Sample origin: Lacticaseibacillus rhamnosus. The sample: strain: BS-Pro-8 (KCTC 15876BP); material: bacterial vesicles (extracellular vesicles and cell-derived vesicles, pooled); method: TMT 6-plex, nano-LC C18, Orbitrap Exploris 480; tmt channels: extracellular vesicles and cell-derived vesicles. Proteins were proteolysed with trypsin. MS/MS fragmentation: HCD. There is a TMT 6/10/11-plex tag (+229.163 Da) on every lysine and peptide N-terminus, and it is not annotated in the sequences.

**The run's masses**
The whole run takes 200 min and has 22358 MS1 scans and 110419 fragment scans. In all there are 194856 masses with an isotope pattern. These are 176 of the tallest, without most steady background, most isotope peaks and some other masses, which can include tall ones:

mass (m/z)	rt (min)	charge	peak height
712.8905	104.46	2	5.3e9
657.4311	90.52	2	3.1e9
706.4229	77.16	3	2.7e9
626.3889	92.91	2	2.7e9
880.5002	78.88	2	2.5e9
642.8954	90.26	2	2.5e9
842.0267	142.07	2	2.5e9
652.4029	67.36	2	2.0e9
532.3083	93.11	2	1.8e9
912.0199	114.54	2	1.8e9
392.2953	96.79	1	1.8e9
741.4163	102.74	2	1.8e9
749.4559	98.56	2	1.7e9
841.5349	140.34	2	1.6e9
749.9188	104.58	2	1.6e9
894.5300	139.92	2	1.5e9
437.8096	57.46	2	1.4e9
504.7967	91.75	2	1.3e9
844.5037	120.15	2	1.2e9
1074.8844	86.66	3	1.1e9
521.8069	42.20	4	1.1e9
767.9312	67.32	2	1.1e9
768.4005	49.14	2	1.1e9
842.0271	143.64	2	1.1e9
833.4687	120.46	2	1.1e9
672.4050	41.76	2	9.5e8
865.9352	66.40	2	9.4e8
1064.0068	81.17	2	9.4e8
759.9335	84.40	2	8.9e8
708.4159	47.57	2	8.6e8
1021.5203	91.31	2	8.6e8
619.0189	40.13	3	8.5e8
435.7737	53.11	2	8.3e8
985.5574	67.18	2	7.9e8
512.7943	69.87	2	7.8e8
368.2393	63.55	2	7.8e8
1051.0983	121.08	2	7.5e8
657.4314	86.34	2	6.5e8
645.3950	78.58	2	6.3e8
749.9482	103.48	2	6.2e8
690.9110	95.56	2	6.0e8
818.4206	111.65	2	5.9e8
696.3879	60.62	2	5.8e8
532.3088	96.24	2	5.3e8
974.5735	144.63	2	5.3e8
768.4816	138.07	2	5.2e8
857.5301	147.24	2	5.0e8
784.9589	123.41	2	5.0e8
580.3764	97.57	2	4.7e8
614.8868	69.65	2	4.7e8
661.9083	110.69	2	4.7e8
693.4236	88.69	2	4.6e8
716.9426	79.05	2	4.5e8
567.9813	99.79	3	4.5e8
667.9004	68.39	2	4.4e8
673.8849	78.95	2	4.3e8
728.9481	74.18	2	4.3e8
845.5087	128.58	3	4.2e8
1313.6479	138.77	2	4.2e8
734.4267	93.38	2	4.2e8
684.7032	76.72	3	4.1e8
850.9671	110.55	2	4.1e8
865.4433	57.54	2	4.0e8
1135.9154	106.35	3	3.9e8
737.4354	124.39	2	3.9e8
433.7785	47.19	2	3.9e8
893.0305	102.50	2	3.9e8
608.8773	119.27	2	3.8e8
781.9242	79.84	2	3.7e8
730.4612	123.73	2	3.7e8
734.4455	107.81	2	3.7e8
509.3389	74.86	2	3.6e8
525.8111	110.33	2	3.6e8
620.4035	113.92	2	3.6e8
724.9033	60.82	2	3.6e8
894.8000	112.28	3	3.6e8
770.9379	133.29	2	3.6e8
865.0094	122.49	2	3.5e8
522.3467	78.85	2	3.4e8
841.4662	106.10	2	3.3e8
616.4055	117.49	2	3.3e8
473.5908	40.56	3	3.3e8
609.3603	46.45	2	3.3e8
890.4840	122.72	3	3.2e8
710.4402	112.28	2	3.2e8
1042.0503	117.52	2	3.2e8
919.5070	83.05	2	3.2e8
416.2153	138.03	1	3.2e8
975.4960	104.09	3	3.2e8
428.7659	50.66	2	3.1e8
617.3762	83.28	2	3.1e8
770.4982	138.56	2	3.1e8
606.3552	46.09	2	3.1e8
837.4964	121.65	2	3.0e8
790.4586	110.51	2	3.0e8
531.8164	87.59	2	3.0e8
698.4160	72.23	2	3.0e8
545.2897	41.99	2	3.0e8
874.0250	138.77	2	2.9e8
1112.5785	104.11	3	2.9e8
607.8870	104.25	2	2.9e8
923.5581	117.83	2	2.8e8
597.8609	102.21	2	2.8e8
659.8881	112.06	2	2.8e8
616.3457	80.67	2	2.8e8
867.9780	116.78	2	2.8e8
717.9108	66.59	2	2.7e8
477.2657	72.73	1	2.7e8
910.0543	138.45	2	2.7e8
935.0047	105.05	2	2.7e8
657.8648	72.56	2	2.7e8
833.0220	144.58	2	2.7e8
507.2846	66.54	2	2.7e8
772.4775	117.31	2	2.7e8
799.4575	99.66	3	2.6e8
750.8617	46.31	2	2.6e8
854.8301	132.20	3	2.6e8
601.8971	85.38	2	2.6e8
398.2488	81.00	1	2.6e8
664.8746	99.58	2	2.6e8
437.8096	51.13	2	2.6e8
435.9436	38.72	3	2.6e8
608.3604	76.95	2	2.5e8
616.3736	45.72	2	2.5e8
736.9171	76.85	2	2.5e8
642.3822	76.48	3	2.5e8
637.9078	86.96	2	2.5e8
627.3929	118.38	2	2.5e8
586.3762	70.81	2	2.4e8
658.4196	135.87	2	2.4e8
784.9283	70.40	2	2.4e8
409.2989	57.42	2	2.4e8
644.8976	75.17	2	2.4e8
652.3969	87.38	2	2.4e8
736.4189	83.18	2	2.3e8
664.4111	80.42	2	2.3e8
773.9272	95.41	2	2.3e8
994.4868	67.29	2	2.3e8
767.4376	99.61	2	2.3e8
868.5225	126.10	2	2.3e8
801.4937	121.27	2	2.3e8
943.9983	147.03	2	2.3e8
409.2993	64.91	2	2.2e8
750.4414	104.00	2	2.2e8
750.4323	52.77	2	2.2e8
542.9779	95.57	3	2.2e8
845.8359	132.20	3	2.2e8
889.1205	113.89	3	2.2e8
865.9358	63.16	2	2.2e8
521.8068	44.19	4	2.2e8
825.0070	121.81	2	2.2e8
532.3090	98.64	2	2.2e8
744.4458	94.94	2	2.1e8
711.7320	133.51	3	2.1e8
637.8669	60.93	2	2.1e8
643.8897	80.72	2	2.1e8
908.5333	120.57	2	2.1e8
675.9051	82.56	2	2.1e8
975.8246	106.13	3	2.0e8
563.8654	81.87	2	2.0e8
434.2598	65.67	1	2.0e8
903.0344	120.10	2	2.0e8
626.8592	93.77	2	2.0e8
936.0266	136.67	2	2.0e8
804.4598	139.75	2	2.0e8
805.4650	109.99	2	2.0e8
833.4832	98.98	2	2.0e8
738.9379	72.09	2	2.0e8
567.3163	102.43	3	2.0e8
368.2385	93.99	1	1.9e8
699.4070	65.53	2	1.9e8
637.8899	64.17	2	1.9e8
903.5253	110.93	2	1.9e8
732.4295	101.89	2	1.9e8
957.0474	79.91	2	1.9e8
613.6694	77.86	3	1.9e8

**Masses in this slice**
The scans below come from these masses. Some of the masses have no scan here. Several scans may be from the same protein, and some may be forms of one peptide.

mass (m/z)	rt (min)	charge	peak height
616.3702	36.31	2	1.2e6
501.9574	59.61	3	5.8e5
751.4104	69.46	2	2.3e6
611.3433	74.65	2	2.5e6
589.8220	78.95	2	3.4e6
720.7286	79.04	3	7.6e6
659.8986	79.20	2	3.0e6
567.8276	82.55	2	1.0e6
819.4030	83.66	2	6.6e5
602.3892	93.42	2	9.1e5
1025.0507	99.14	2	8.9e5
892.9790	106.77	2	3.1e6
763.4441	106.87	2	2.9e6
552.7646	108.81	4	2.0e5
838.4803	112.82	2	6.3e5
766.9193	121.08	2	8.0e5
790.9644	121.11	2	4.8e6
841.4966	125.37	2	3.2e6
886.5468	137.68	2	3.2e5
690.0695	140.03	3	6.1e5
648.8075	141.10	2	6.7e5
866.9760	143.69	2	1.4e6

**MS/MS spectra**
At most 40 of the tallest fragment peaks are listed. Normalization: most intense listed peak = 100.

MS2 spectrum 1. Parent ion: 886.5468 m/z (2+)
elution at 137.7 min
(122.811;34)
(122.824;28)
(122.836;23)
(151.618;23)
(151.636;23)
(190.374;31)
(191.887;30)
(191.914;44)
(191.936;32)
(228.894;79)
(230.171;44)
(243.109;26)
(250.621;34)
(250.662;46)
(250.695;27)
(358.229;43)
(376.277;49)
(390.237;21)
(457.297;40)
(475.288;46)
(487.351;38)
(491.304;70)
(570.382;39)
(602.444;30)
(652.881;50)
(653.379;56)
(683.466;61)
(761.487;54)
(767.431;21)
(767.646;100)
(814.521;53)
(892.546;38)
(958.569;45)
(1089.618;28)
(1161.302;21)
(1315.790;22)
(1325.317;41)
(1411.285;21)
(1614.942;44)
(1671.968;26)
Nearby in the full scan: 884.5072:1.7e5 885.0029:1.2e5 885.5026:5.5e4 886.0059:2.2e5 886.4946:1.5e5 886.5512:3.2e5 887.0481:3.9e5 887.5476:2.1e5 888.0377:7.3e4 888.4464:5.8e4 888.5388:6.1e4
Candidate peptides:
- QVLLMGSPDILK (confidence 99%)
Marked peaks: 376.277 [y1], 602.444 [y3], 1089.618 [y8], 1315.790 [y10], 358.229 [b1], 457.297 [b2], 570.382 [b3], 683.466 [b4], 958.569 [b7], 230.171 [intact tag]

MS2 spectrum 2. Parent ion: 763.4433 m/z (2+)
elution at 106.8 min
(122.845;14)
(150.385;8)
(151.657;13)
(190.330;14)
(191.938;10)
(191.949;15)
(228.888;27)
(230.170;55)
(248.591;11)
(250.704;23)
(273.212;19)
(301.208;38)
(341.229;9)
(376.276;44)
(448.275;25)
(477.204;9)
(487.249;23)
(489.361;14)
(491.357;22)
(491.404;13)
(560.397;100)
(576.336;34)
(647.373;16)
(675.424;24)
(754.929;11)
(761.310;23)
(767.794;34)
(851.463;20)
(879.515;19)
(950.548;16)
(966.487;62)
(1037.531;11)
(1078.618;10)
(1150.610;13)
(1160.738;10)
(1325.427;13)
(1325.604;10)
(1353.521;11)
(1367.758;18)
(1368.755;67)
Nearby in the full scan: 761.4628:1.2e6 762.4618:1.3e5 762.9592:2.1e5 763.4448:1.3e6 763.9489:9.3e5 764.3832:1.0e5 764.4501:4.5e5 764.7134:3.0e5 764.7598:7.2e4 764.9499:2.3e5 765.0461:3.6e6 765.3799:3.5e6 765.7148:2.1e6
Candidate peptides:
- AQFALFDQK (confidence 35%)
- AFQALFDQK (confidence 15%)
The peaks leave doubt about the order of one residue pair.
Marked peaks (top candidate): 376.276 [y1], 879.515 [y5], 950.548 [y6], 301.208 [b1], 576.336 [b3], 647.373 [b4], 1150.610 [b8], 273.212 [a1], 754.929 [precursor-NH3++], 230.170 [intact tag]

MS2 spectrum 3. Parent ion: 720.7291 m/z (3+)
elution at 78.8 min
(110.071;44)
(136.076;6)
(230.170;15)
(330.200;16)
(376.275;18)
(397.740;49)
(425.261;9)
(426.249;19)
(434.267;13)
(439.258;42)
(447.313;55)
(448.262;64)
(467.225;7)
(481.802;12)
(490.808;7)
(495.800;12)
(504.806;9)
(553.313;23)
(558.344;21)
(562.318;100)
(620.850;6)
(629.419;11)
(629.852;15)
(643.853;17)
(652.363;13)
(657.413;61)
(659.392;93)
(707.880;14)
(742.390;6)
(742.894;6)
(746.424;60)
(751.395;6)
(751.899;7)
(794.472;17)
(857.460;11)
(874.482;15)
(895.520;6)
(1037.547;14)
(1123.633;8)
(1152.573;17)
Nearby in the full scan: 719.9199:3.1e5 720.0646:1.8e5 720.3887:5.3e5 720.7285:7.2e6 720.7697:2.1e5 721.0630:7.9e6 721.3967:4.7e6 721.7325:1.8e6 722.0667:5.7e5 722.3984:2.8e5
Candidate peptides:
- LNTVHTIDYQSPDAK (confidence 99%)
Marked peaks: 376.275 [y1], 447.313 [y2], 659.392 [y4], 330.200 [y4++], 746.424 [y5], 874.482 [y6], 1037.547 [y7], 1152.573 [y8], 558.344 [b3], 657.413 [b4], 794.472 [b5], 397.740 [b5++], 895.520 [b6], 448.262 [b6++], 504.806 [b7++], 1123.633 [b8], 562.318 [b8++], 643.853 [b9++], 707.880 [b10++], 751.395 [b11++], 857.460 [y6-NH3], 439.258 [b6-H2O++], 495.800 [b7-H2O++], 553.313 [b8-H2O++], 742.390 [b11-H2O++], 629.419 [a4], 467.225 [int HTID], 110.071 [imm(H)], 136.076 [imm(Y)], 230.170 [intact tag], 742.894 [b11-H2O++ 13C], 751.899 [b11++ 13C]

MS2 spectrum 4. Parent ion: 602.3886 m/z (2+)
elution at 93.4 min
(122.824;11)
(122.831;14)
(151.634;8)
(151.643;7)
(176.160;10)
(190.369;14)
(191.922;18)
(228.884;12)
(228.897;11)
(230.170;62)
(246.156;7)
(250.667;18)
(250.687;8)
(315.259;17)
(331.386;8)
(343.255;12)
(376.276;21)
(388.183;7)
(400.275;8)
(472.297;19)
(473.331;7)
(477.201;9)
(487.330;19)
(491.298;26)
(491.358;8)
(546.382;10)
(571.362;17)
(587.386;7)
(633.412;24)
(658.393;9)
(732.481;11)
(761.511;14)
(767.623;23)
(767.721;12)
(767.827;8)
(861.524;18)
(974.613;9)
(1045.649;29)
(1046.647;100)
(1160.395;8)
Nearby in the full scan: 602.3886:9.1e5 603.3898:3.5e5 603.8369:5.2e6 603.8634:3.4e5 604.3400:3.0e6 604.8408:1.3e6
Candidate peptides:
- LEVSGLK (confidence 99%)
Marked peaks: 376.276 [y1], 546.382 [y3], 633.412 [y4], 732.481 [y5], 861.524 [y6], 343.255 [b1], 472.297 [b2], 571.362 [b3], 658.393 [b4], 315.259 [a1], 230.170 [intact tag]

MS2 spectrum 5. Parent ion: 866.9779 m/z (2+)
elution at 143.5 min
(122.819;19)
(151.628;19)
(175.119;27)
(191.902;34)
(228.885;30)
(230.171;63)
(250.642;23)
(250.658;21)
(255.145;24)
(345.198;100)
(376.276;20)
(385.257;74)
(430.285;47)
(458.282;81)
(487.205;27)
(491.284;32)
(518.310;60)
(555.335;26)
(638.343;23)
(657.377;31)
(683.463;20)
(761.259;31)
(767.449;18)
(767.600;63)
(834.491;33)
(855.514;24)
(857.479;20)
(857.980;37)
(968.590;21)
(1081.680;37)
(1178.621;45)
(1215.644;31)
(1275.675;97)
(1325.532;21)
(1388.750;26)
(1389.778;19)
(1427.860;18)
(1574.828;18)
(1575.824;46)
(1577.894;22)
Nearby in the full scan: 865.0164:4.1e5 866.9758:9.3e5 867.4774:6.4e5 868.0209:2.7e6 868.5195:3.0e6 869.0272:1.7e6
Candidate peptides:
- DLPPVSVYDFVPR (confidence 90%)
Marked peaks: 175.119 [y1], 518.310 [y4], 1178.621 [y10], 1275.675 [y11], 638.343 [y11++], 1388.750 [y12], 345.198 [b1], 458.282 [b2], 555.335 [b3], 1215.644 [b9], 255.145 [y2-NH3], 430.285 [a2], 857.980 [precursor-H2O++], 230.171 [intact tag]

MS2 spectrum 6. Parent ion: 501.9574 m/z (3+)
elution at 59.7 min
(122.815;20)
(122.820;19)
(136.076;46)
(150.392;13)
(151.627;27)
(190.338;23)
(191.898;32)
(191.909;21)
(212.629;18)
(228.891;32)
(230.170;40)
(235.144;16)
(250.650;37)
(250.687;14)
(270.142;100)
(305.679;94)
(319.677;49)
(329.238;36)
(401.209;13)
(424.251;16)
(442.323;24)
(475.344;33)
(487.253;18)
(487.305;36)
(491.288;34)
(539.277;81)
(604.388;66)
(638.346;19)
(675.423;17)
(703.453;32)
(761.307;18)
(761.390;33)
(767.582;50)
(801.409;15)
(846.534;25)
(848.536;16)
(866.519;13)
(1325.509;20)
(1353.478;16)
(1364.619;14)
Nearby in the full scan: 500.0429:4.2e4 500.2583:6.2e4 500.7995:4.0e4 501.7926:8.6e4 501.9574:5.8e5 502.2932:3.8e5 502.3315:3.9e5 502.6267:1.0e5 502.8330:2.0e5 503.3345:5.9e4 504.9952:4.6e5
Candidate peptides:
- GHDVYVEKV (confidence 99%)
Marked peaks: 475.344 [y2], 604.388 [y3], 703.453 [y4], 866.519 [y5], 424.251 [b2], 212.629 [b2++], 539.277 [b3], 270.142 [b3++], 638.346 [b4], 319.677 [b4++], 801.409 [b5], 401.209 [b5++], 487.305 [int EK], 136.076 [imm(Y)], 230.170 [intact tag]

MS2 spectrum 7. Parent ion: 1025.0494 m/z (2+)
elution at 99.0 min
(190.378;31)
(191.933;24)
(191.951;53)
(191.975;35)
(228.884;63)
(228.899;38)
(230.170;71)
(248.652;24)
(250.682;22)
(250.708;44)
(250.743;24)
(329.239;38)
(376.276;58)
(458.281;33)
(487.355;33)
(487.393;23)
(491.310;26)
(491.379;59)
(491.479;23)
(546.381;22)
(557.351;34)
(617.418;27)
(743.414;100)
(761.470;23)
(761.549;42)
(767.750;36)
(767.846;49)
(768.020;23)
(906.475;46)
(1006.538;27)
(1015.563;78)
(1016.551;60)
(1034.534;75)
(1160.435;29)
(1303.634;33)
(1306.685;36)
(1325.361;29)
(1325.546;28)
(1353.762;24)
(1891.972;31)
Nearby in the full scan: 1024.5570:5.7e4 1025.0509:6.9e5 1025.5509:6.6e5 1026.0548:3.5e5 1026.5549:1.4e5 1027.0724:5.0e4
Candidate peptides:
- VEVADYQPGDEAGIK (confidence 99%)
Marked peaks: 376.276 [y1], 546.381 [y3], 617.418 [y4], 1015.563 [y8], 1306.685 [y10], 329.239 [b1], 458.281 [b2], 557.351 [b3], 743.414 [b5], 906.475 [b6], 1034.534 [b7], 1303.634 [b10], 1006.538 [a7], 230.170 [intact tag]

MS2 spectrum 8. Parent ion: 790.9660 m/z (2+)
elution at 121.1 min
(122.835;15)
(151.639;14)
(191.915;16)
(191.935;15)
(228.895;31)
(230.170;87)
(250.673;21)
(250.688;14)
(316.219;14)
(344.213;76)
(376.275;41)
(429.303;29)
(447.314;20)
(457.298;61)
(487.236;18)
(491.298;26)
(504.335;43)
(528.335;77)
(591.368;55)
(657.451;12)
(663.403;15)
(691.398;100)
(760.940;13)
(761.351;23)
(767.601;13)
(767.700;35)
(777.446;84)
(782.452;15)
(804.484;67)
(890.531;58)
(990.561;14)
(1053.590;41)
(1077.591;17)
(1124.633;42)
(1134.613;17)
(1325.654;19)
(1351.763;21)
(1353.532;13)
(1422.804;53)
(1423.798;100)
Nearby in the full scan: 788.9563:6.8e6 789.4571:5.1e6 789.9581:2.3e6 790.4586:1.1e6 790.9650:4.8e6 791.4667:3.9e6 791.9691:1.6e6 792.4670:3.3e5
Candidate peptides:
- NIAYIWSGAK (confidence 99%)
Marked peaks: 376.275 [y1], 447.314 [y2], 504.335 [y3], 591.368 [y4], 777.446 [y5], 890.531 [y6], 1053.590 [y7], 1124.633 [y8], 344.213 [b1], 457.298 [b2], 528.335 [b3], 691.398 [b4], 804.484 [b5], 990.561 [b6], 1077.591 [b7], 1134.613 [b8], 316.219 [a1], 429.303 [a2], 663.403 [a4], 782.452 [precursor-NH3++], 230.170 [intact tag]

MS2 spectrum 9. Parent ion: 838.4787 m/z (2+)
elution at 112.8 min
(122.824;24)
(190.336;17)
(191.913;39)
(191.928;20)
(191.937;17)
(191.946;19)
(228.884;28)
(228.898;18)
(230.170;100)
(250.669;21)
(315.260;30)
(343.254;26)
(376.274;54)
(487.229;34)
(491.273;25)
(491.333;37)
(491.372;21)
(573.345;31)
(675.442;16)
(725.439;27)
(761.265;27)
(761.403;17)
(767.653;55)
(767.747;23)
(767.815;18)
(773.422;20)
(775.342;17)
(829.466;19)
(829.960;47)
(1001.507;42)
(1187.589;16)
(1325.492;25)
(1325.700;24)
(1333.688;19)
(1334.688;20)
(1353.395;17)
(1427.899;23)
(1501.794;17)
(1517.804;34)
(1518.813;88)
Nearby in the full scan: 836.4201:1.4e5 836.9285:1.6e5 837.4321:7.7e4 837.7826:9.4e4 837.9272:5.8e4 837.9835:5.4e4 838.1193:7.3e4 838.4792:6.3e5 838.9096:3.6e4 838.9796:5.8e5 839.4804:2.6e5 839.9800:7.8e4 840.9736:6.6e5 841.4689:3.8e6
Candidate peptides:
- LTEAENNWLK (confidence 99%)
Marked peaks: 376.274 [y1], 675.442 [y3], 1333.688 [y9], 343.254 [b1], 573.345 [b3], 773.422 [b5], 1001.507 [b7], 1187.589 [b8], 315.260 [a1], 829.466 [precursor-H2O++], 829.960 [precursor-NH3++], 230.170 [intact tag], 1334.688 [y9 13C]

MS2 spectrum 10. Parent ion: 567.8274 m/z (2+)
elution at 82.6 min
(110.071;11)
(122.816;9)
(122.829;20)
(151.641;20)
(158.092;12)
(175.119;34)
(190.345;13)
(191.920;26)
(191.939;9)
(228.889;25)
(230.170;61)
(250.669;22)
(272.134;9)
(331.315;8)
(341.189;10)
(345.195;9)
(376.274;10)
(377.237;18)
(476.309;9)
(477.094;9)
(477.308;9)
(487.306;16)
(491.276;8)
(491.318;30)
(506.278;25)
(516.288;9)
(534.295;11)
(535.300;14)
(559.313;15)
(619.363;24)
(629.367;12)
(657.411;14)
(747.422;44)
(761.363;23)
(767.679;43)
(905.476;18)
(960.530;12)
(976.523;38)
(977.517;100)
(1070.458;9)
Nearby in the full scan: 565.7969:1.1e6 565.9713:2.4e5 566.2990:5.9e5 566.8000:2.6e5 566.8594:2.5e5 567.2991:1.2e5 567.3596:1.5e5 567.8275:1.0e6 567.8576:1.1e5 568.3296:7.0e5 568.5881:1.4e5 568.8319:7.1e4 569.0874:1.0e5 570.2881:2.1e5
Candidate peptides:
- FEIQVNR (confidence 98%)
Marked peaks: 175.119 [y1], 516.288 [y4], 629.367 [y5], 377.237 [b1], 506.278 [b2], 619.363 [b3], 747.422 [b4], 960.530 [b6], 158.092 [y1-NH3], 272.134 [y2-NH3], 559.313 [precursor-NH3++], 230.170 [intact tag]

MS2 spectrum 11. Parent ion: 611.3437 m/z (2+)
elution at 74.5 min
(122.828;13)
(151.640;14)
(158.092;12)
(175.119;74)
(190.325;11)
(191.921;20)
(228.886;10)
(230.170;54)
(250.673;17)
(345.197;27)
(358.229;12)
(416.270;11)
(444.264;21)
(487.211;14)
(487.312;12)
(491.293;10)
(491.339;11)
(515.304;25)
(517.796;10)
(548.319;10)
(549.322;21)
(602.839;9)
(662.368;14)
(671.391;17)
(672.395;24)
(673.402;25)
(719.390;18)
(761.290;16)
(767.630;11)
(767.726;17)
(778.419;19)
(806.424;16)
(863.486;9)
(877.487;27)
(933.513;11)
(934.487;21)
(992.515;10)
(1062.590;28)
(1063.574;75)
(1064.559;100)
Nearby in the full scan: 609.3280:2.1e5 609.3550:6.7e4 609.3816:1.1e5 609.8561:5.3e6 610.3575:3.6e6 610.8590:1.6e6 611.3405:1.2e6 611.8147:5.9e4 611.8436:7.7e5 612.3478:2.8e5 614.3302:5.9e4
Candidate peptides:
- DVAFGSQIR (confidence 99%)
Marked peaks: 175.119 [y1], 778.419 [y7], 877.487 [y8], 345.197 [b1], 444.264 [b2], 515.304 [b3], 662.368 [b4], 719.390 [b5], 806.424 [b6], 934.487 [b7], 158.092 [y1-NH3], 487.312 [a3], 602.839 [precursor-NH3++], 230.170 [intact tag]

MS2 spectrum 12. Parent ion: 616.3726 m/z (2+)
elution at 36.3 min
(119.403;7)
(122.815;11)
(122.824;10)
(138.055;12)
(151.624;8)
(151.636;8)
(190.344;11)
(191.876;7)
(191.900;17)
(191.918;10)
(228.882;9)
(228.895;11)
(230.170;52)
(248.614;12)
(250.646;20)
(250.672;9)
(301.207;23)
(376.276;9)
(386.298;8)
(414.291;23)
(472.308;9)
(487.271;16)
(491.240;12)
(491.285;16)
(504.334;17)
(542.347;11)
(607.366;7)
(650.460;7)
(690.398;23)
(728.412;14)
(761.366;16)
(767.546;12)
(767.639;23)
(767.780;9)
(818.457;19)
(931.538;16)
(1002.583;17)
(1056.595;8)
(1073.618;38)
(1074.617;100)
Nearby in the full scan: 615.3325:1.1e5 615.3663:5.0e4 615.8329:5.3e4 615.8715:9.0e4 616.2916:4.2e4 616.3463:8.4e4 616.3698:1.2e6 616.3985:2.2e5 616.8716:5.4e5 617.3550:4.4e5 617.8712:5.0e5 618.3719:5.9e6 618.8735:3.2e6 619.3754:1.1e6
Candidate peptides:
- AIQGEQK (confidence 80%)
Marked peaks: 376.276 [y1], 504.334 [y2], 690.398 [y4], 818.457 [y5], 931.538 [y6], 301.207 [b1], 414.291 [b2], 542.347 [b3], 728.412 [b5], 386.298 [a2], 607.366 [precursor-H2O++], 230.170 [intact tag]

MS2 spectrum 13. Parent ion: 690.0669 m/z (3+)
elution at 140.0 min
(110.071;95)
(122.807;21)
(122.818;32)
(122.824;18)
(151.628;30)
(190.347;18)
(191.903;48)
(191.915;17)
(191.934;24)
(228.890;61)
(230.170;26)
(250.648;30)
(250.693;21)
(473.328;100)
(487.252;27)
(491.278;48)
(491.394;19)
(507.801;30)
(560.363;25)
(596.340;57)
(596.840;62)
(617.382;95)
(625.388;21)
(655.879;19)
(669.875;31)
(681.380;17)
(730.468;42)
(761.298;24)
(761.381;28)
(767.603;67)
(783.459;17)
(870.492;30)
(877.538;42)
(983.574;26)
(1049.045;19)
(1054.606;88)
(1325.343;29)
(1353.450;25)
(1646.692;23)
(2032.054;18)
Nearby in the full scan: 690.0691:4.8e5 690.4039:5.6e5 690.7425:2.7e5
Candidate peptides:
- ANPLGTSLAHFLGSPK (confidence 90%)
Marked peaks: 473.328 [y2], 560.363 [y3], 617.382 [y4], 730.468 [y5], 877.538 [y6], 507.801 [y7++], 625.388 [b4], 783.459 [b6], 870.492 [b7], 983.574 [b8], 1054.606 [b9], 596.340 [b10++], 669.875 [b11++], 110.071 [imm(H)], 230.170 [intact tag], 596.840 [b10++ 13C]

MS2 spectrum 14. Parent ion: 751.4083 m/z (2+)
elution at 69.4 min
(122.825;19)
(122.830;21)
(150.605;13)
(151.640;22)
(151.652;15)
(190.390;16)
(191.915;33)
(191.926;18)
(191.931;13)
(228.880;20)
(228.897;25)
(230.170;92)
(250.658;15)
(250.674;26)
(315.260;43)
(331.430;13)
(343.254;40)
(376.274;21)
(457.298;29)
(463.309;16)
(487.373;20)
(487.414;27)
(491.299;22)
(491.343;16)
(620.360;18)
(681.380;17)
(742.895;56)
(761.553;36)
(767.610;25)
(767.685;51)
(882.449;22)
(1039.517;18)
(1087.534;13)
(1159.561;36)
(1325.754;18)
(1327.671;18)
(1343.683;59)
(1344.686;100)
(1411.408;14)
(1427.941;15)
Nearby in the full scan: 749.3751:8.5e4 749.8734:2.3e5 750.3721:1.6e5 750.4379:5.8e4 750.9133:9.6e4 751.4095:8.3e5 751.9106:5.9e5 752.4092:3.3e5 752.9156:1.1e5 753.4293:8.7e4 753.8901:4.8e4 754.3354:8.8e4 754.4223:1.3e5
Candidate peptides:
- INYSNSMSK (confidence 99%)
Marked peaks: 376.274 [y1], 463.309 [y2], 681.380 [y4], 882.449 [y6], 1159.561 [y8], 343.254 [b1], 457.298 [b2], 620.360 [b3], 1039.517 [b7], 315.260 [a1], 742.895 [precursor-NH3++], 230.170 [intact tag]

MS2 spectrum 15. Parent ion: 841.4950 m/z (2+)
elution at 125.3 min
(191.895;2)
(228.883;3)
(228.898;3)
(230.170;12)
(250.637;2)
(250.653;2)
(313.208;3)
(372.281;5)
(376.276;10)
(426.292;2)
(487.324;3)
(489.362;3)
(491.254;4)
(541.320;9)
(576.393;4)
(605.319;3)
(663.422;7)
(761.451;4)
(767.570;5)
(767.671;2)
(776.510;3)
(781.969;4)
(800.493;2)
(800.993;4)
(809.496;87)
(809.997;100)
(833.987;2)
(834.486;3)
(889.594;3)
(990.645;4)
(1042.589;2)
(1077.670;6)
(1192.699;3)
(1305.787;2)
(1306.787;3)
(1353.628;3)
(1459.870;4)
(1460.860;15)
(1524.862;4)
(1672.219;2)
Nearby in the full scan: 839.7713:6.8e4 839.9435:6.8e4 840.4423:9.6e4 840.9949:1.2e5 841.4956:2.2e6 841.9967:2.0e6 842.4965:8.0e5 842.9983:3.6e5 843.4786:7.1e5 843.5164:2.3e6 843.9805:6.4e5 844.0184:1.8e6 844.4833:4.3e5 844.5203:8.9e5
Candidate peptides:
- M[Oxidation]IDSTLLSSIK (confidence 90%)
Marked peaks: 376.276 [y1], 489.362 [y2], 576.393 [y3], 663.422 [y4], 776.510 [y5], 889.594 [y6], 990.645 [y7], 1077.670 [y8], 1192.699 [y9], 1305.787 [y10], 605.319 [b3], 426.292 [b2-CH4SO], 541.320 [b3-CH4SO], 809.496 [precursor-CH4SO++], 230.170 [intact tag], 809.997 [precursor-CH4SO++ 13C], 1306.787 [y10 13C]

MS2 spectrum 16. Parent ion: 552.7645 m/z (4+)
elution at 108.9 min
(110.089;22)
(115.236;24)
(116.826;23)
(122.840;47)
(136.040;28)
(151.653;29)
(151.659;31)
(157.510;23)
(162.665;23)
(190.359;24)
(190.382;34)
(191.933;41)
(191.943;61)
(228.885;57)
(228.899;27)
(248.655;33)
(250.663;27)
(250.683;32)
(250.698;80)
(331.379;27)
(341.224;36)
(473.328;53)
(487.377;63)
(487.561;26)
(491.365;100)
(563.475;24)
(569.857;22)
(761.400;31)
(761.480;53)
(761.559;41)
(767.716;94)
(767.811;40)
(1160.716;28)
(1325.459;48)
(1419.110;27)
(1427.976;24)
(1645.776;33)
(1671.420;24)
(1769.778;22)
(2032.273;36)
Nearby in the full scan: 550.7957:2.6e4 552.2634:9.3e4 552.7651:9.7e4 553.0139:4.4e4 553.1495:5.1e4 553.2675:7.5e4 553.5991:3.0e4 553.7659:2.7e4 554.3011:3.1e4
Candidate peptides: no confident match

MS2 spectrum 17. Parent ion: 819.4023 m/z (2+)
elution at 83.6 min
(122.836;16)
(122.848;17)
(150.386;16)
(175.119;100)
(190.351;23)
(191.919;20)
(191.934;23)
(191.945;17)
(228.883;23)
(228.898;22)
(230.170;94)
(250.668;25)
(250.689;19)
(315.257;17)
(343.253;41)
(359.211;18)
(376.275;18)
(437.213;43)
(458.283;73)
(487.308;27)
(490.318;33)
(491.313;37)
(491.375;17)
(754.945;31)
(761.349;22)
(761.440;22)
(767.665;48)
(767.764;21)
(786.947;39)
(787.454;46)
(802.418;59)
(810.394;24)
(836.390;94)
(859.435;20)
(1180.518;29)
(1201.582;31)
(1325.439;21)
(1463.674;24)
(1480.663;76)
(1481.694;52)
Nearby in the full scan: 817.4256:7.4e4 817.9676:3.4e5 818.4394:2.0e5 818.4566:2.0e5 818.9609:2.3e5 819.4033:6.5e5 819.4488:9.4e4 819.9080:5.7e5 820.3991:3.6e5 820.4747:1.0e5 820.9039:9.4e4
Candidate peptides:
- LDQTDGVQDFDR (confidence 99%)
Marked peaks: 175.119 [y1], 437.213 [y3], 836.390 [y7], 1180.518 [y10], 343.253 [b1], 458.283 [b2], 802.418 [b5], 859.435 [b6], 1201.582 [b9], 1463.674 [b11], 761.349 [y6-H2O], 315.257 [a1], 810.394 [precursor-H2O++], 230.170 [intact tag]

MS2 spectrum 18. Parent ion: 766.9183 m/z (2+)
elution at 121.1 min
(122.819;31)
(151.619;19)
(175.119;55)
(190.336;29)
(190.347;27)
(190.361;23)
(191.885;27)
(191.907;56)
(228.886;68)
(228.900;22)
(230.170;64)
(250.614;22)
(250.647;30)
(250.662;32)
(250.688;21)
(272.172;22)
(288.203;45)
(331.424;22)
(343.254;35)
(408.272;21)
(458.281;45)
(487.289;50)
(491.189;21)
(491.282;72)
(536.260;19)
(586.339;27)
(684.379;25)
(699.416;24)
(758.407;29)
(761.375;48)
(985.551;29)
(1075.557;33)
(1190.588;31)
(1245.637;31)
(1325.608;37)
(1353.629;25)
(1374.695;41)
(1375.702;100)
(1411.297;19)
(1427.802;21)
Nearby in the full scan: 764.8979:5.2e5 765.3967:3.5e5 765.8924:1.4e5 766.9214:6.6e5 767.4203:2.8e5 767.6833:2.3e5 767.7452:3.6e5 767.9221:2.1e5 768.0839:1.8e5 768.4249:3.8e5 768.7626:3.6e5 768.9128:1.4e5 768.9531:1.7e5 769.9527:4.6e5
Candidate peptides:
- IDQISQAMELR (confidence 99%)
Marked peaks: 175.119 [y1], 288.203 [y2], 1075.557 [y9], 1190.588 [y10], 343.254 [b1], 458.281 [b2], 586.339 [b3], 985.551 [b7], 1245.637 [b9], 758.407 [precursor-NH3++], 230.170 [intact tag]

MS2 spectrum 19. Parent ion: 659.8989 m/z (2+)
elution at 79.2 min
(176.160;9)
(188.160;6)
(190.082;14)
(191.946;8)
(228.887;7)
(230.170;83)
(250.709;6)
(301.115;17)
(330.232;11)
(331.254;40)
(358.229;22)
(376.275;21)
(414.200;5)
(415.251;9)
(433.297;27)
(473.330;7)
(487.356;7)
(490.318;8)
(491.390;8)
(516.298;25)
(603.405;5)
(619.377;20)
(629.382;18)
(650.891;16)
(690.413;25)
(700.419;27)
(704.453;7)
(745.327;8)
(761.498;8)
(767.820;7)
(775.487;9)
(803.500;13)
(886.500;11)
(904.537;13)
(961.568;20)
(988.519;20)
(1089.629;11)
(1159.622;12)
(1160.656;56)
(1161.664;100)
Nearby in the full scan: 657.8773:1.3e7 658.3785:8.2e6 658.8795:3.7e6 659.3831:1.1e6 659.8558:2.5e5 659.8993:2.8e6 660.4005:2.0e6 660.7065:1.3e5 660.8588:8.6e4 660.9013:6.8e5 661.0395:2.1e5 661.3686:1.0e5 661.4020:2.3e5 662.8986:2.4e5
Candidate peptides:
- QGTIAWGK (confidence 99%)
Marked peaks: 376.275 [y1], 433.297 [y2], 619.377 [y3], 690.413 [y4], 803.500 [y5], 961.568 [y7], 358.229 [b1], 415.251 [b2], 516.298 [b3], 629.382 [b4], 700.419 [b5], 886.500 [b6], 330.232 [a1], 650.891 [precursor-H2O++], 230.170 [intact tag]

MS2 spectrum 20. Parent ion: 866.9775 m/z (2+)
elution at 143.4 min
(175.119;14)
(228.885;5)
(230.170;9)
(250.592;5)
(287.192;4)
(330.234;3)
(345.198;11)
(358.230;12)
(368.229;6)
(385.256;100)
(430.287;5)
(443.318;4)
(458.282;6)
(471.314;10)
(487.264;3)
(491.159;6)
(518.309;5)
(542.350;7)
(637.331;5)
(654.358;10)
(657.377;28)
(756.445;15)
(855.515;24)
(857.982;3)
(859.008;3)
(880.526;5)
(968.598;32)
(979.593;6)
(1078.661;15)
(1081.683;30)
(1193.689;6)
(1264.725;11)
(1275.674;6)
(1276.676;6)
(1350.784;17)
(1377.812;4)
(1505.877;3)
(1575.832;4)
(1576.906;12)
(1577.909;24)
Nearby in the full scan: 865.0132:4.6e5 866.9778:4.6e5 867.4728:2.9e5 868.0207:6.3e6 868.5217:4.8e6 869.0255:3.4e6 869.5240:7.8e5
The same precursor as scan 5 and at about the same time. Shared peaks include scan 5's b1, b2, y1, y4 and y11.
Candidate peptides:
- DLPPVSVYDFVPR (confidence 90%)
Marked peaks: 175.119 [y1], 518.309 [y4], 1275.674 [y11], 345.198 [b1], 458.282 [b2], 430.287 [a2], 230.170 [intact tag], 1276.676 [y11 13C]

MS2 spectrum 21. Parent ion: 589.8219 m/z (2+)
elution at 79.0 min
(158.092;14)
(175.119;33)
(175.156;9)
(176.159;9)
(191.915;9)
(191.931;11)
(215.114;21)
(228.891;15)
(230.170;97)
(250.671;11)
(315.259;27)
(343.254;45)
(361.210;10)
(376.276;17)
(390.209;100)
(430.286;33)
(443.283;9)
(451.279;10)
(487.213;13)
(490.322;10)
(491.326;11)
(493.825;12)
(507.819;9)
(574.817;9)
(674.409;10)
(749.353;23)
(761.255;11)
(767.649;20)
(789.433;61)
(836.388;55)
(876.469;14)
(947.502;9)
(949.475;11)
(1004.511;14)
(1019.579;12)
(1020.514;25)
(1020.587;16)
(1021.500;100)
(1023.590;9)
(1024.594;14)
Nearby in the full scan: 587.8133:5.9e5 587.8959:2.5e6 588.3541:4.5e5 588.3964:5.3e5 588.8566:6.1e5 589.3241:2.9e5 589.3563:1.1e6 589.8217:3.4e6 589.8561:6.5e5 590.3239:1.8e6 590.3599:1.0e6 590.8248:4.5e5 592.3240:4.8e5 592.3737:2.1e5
Candidate peptides:
- ISPFDSAGR (confidence 99%)
Marked peaks: 175.119 [y1], 390.209 [y4], 749.353 [y7], 836.388 [y8], 343.254 [b1], 430.286 [b2], 674.409 [b4], 789.433 [b5], 876.469 [b6], 947.502 [b7], 158.092 [y1-NH3], 215.114 [y2-NH3], 315.259 [a1], 230.170 [intact tag]

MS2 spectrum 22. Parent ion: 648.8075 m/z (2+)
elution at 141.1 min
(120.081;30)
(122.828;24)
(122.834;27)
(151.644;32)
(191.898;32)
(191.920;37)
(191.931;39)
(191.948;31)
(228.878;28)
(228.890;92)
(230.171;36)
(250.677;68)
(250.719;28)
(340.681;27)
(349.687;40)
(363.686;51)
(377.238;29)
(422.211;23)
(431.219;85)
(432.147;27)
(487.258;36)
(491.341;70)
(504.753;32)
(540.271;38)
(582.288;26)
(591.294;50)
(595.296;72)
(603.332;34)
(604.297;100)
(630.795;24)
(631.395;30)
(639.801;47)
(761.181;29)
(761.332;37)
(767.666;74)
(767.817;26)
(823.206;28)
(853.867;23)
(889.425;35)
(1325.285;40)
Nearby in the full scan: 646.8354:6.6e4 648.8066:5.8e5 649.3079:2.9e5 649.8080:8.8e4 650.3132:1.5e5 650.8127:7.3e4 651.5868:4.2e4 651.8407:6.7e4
Candidate peptides: no peptide assigned

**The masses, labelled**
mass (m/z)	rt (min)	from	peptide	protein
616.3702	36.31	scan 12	AIQGEQK (uncertain)	prfB, if the peptide is right
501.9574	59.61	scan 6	GHDVYVEKV	tsaB
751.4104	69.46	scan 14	INYSNSMSK	Uncharacterized protein (A0A7Y7QFD0)
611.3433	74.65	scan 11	DVAFGSQIR	prfB
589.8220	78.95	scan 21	ISPFDSAGR	prfB
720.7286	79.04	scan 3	LNTVHTIDYQSPDAK	Uncharacterized protein (A0A7Y7QFD0)
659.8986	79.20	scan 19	QGTIAWGK	Histidine kinase (A0A0J6X2T5)
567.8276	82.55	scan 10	FEIQVNR	Uncharacterized protein (A0A7Y7QFD0)
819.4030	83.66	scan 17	LDQTDGVQDFDR	acm
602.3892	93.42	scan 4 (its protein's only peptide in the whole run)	LEVSGLK	GntR family transcriptional regulator (A0AAC9M3I3) (rests on one peptide)
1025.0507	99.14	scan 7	VEVADYQPGDEAGIK	prfB
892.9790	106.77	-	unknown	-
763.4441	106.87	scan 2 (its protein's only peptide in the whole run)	AQFALFDQK (only a guess)	Glycosyltransferase (A0AAX0K403), if the peptide is right (rests on one peptide)
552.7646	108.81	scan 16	unknown	-
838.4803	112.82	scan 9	LTEAENNWLK	tsaB
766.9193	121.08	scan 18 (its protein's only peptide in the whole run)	IDQISQAMELR	Energy-coupling factor transporter transmembrane protein EcfT (A0A7X2J6P5) (rests on one peptide)
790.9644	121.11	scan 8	NIAYIWSGAK	Histidine kinase (A0A0J6X2T5)
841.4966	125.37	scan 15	M[Oxidation]IDSTLLSSIK	Histidine kinase (A0A0J6X2T5)
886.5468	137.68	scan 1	QVLLMGSPDILK	acm
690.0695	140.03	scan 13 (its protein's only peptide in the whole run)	ANPLGTSLAHFLGSPK	PTS sugar transporter subunit IIC (A0A7Y7QEM0) (rests on one peptide)
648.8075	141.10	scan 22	unknown	-
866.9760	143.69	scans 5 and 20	DLPPVSVYDFVPR	tsaB

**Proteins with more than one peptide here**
- Scans 1 and 17: 2 peptides of Lysozyme M1 (acm, A0A6N2Y0W6). These scans cover residues 87-98 and 203-214 of its 273 residues.
- Scans 3, 10 and 14: 3 peptides of Uncharacterized protein (HWN39_06150, A0A7Y7QFD0). These scans cover residues 3-11 and 49-70 of its 126 residues.
- Scans 5, 6, 9 and 20: 3 peptides of tRNA (Adenosine(37)-N6)-threonylcarbamoyltransferase complex dimerization subunit type 1 TsaB (tsaB, A0A5P5ZDX4). These scans cover residues 201-213, 217-226 and 232-240 of its 240 residues.
- Scans 7, 11 and 21: 3 peptides of Peptide chain release factor 2 (prfB, A0AAP8J3B5). These scans cover residues 163-177, 204-212 and 316-324 of its 372 residues. Scan 12 may belong here too.
- Scans 8, 15 and 19: 3 peptides of Histidine kinase (CYJ91_08875, A0A0J6X2T5). These scans cover residues 69-78 and 449-467 of its 479 residues.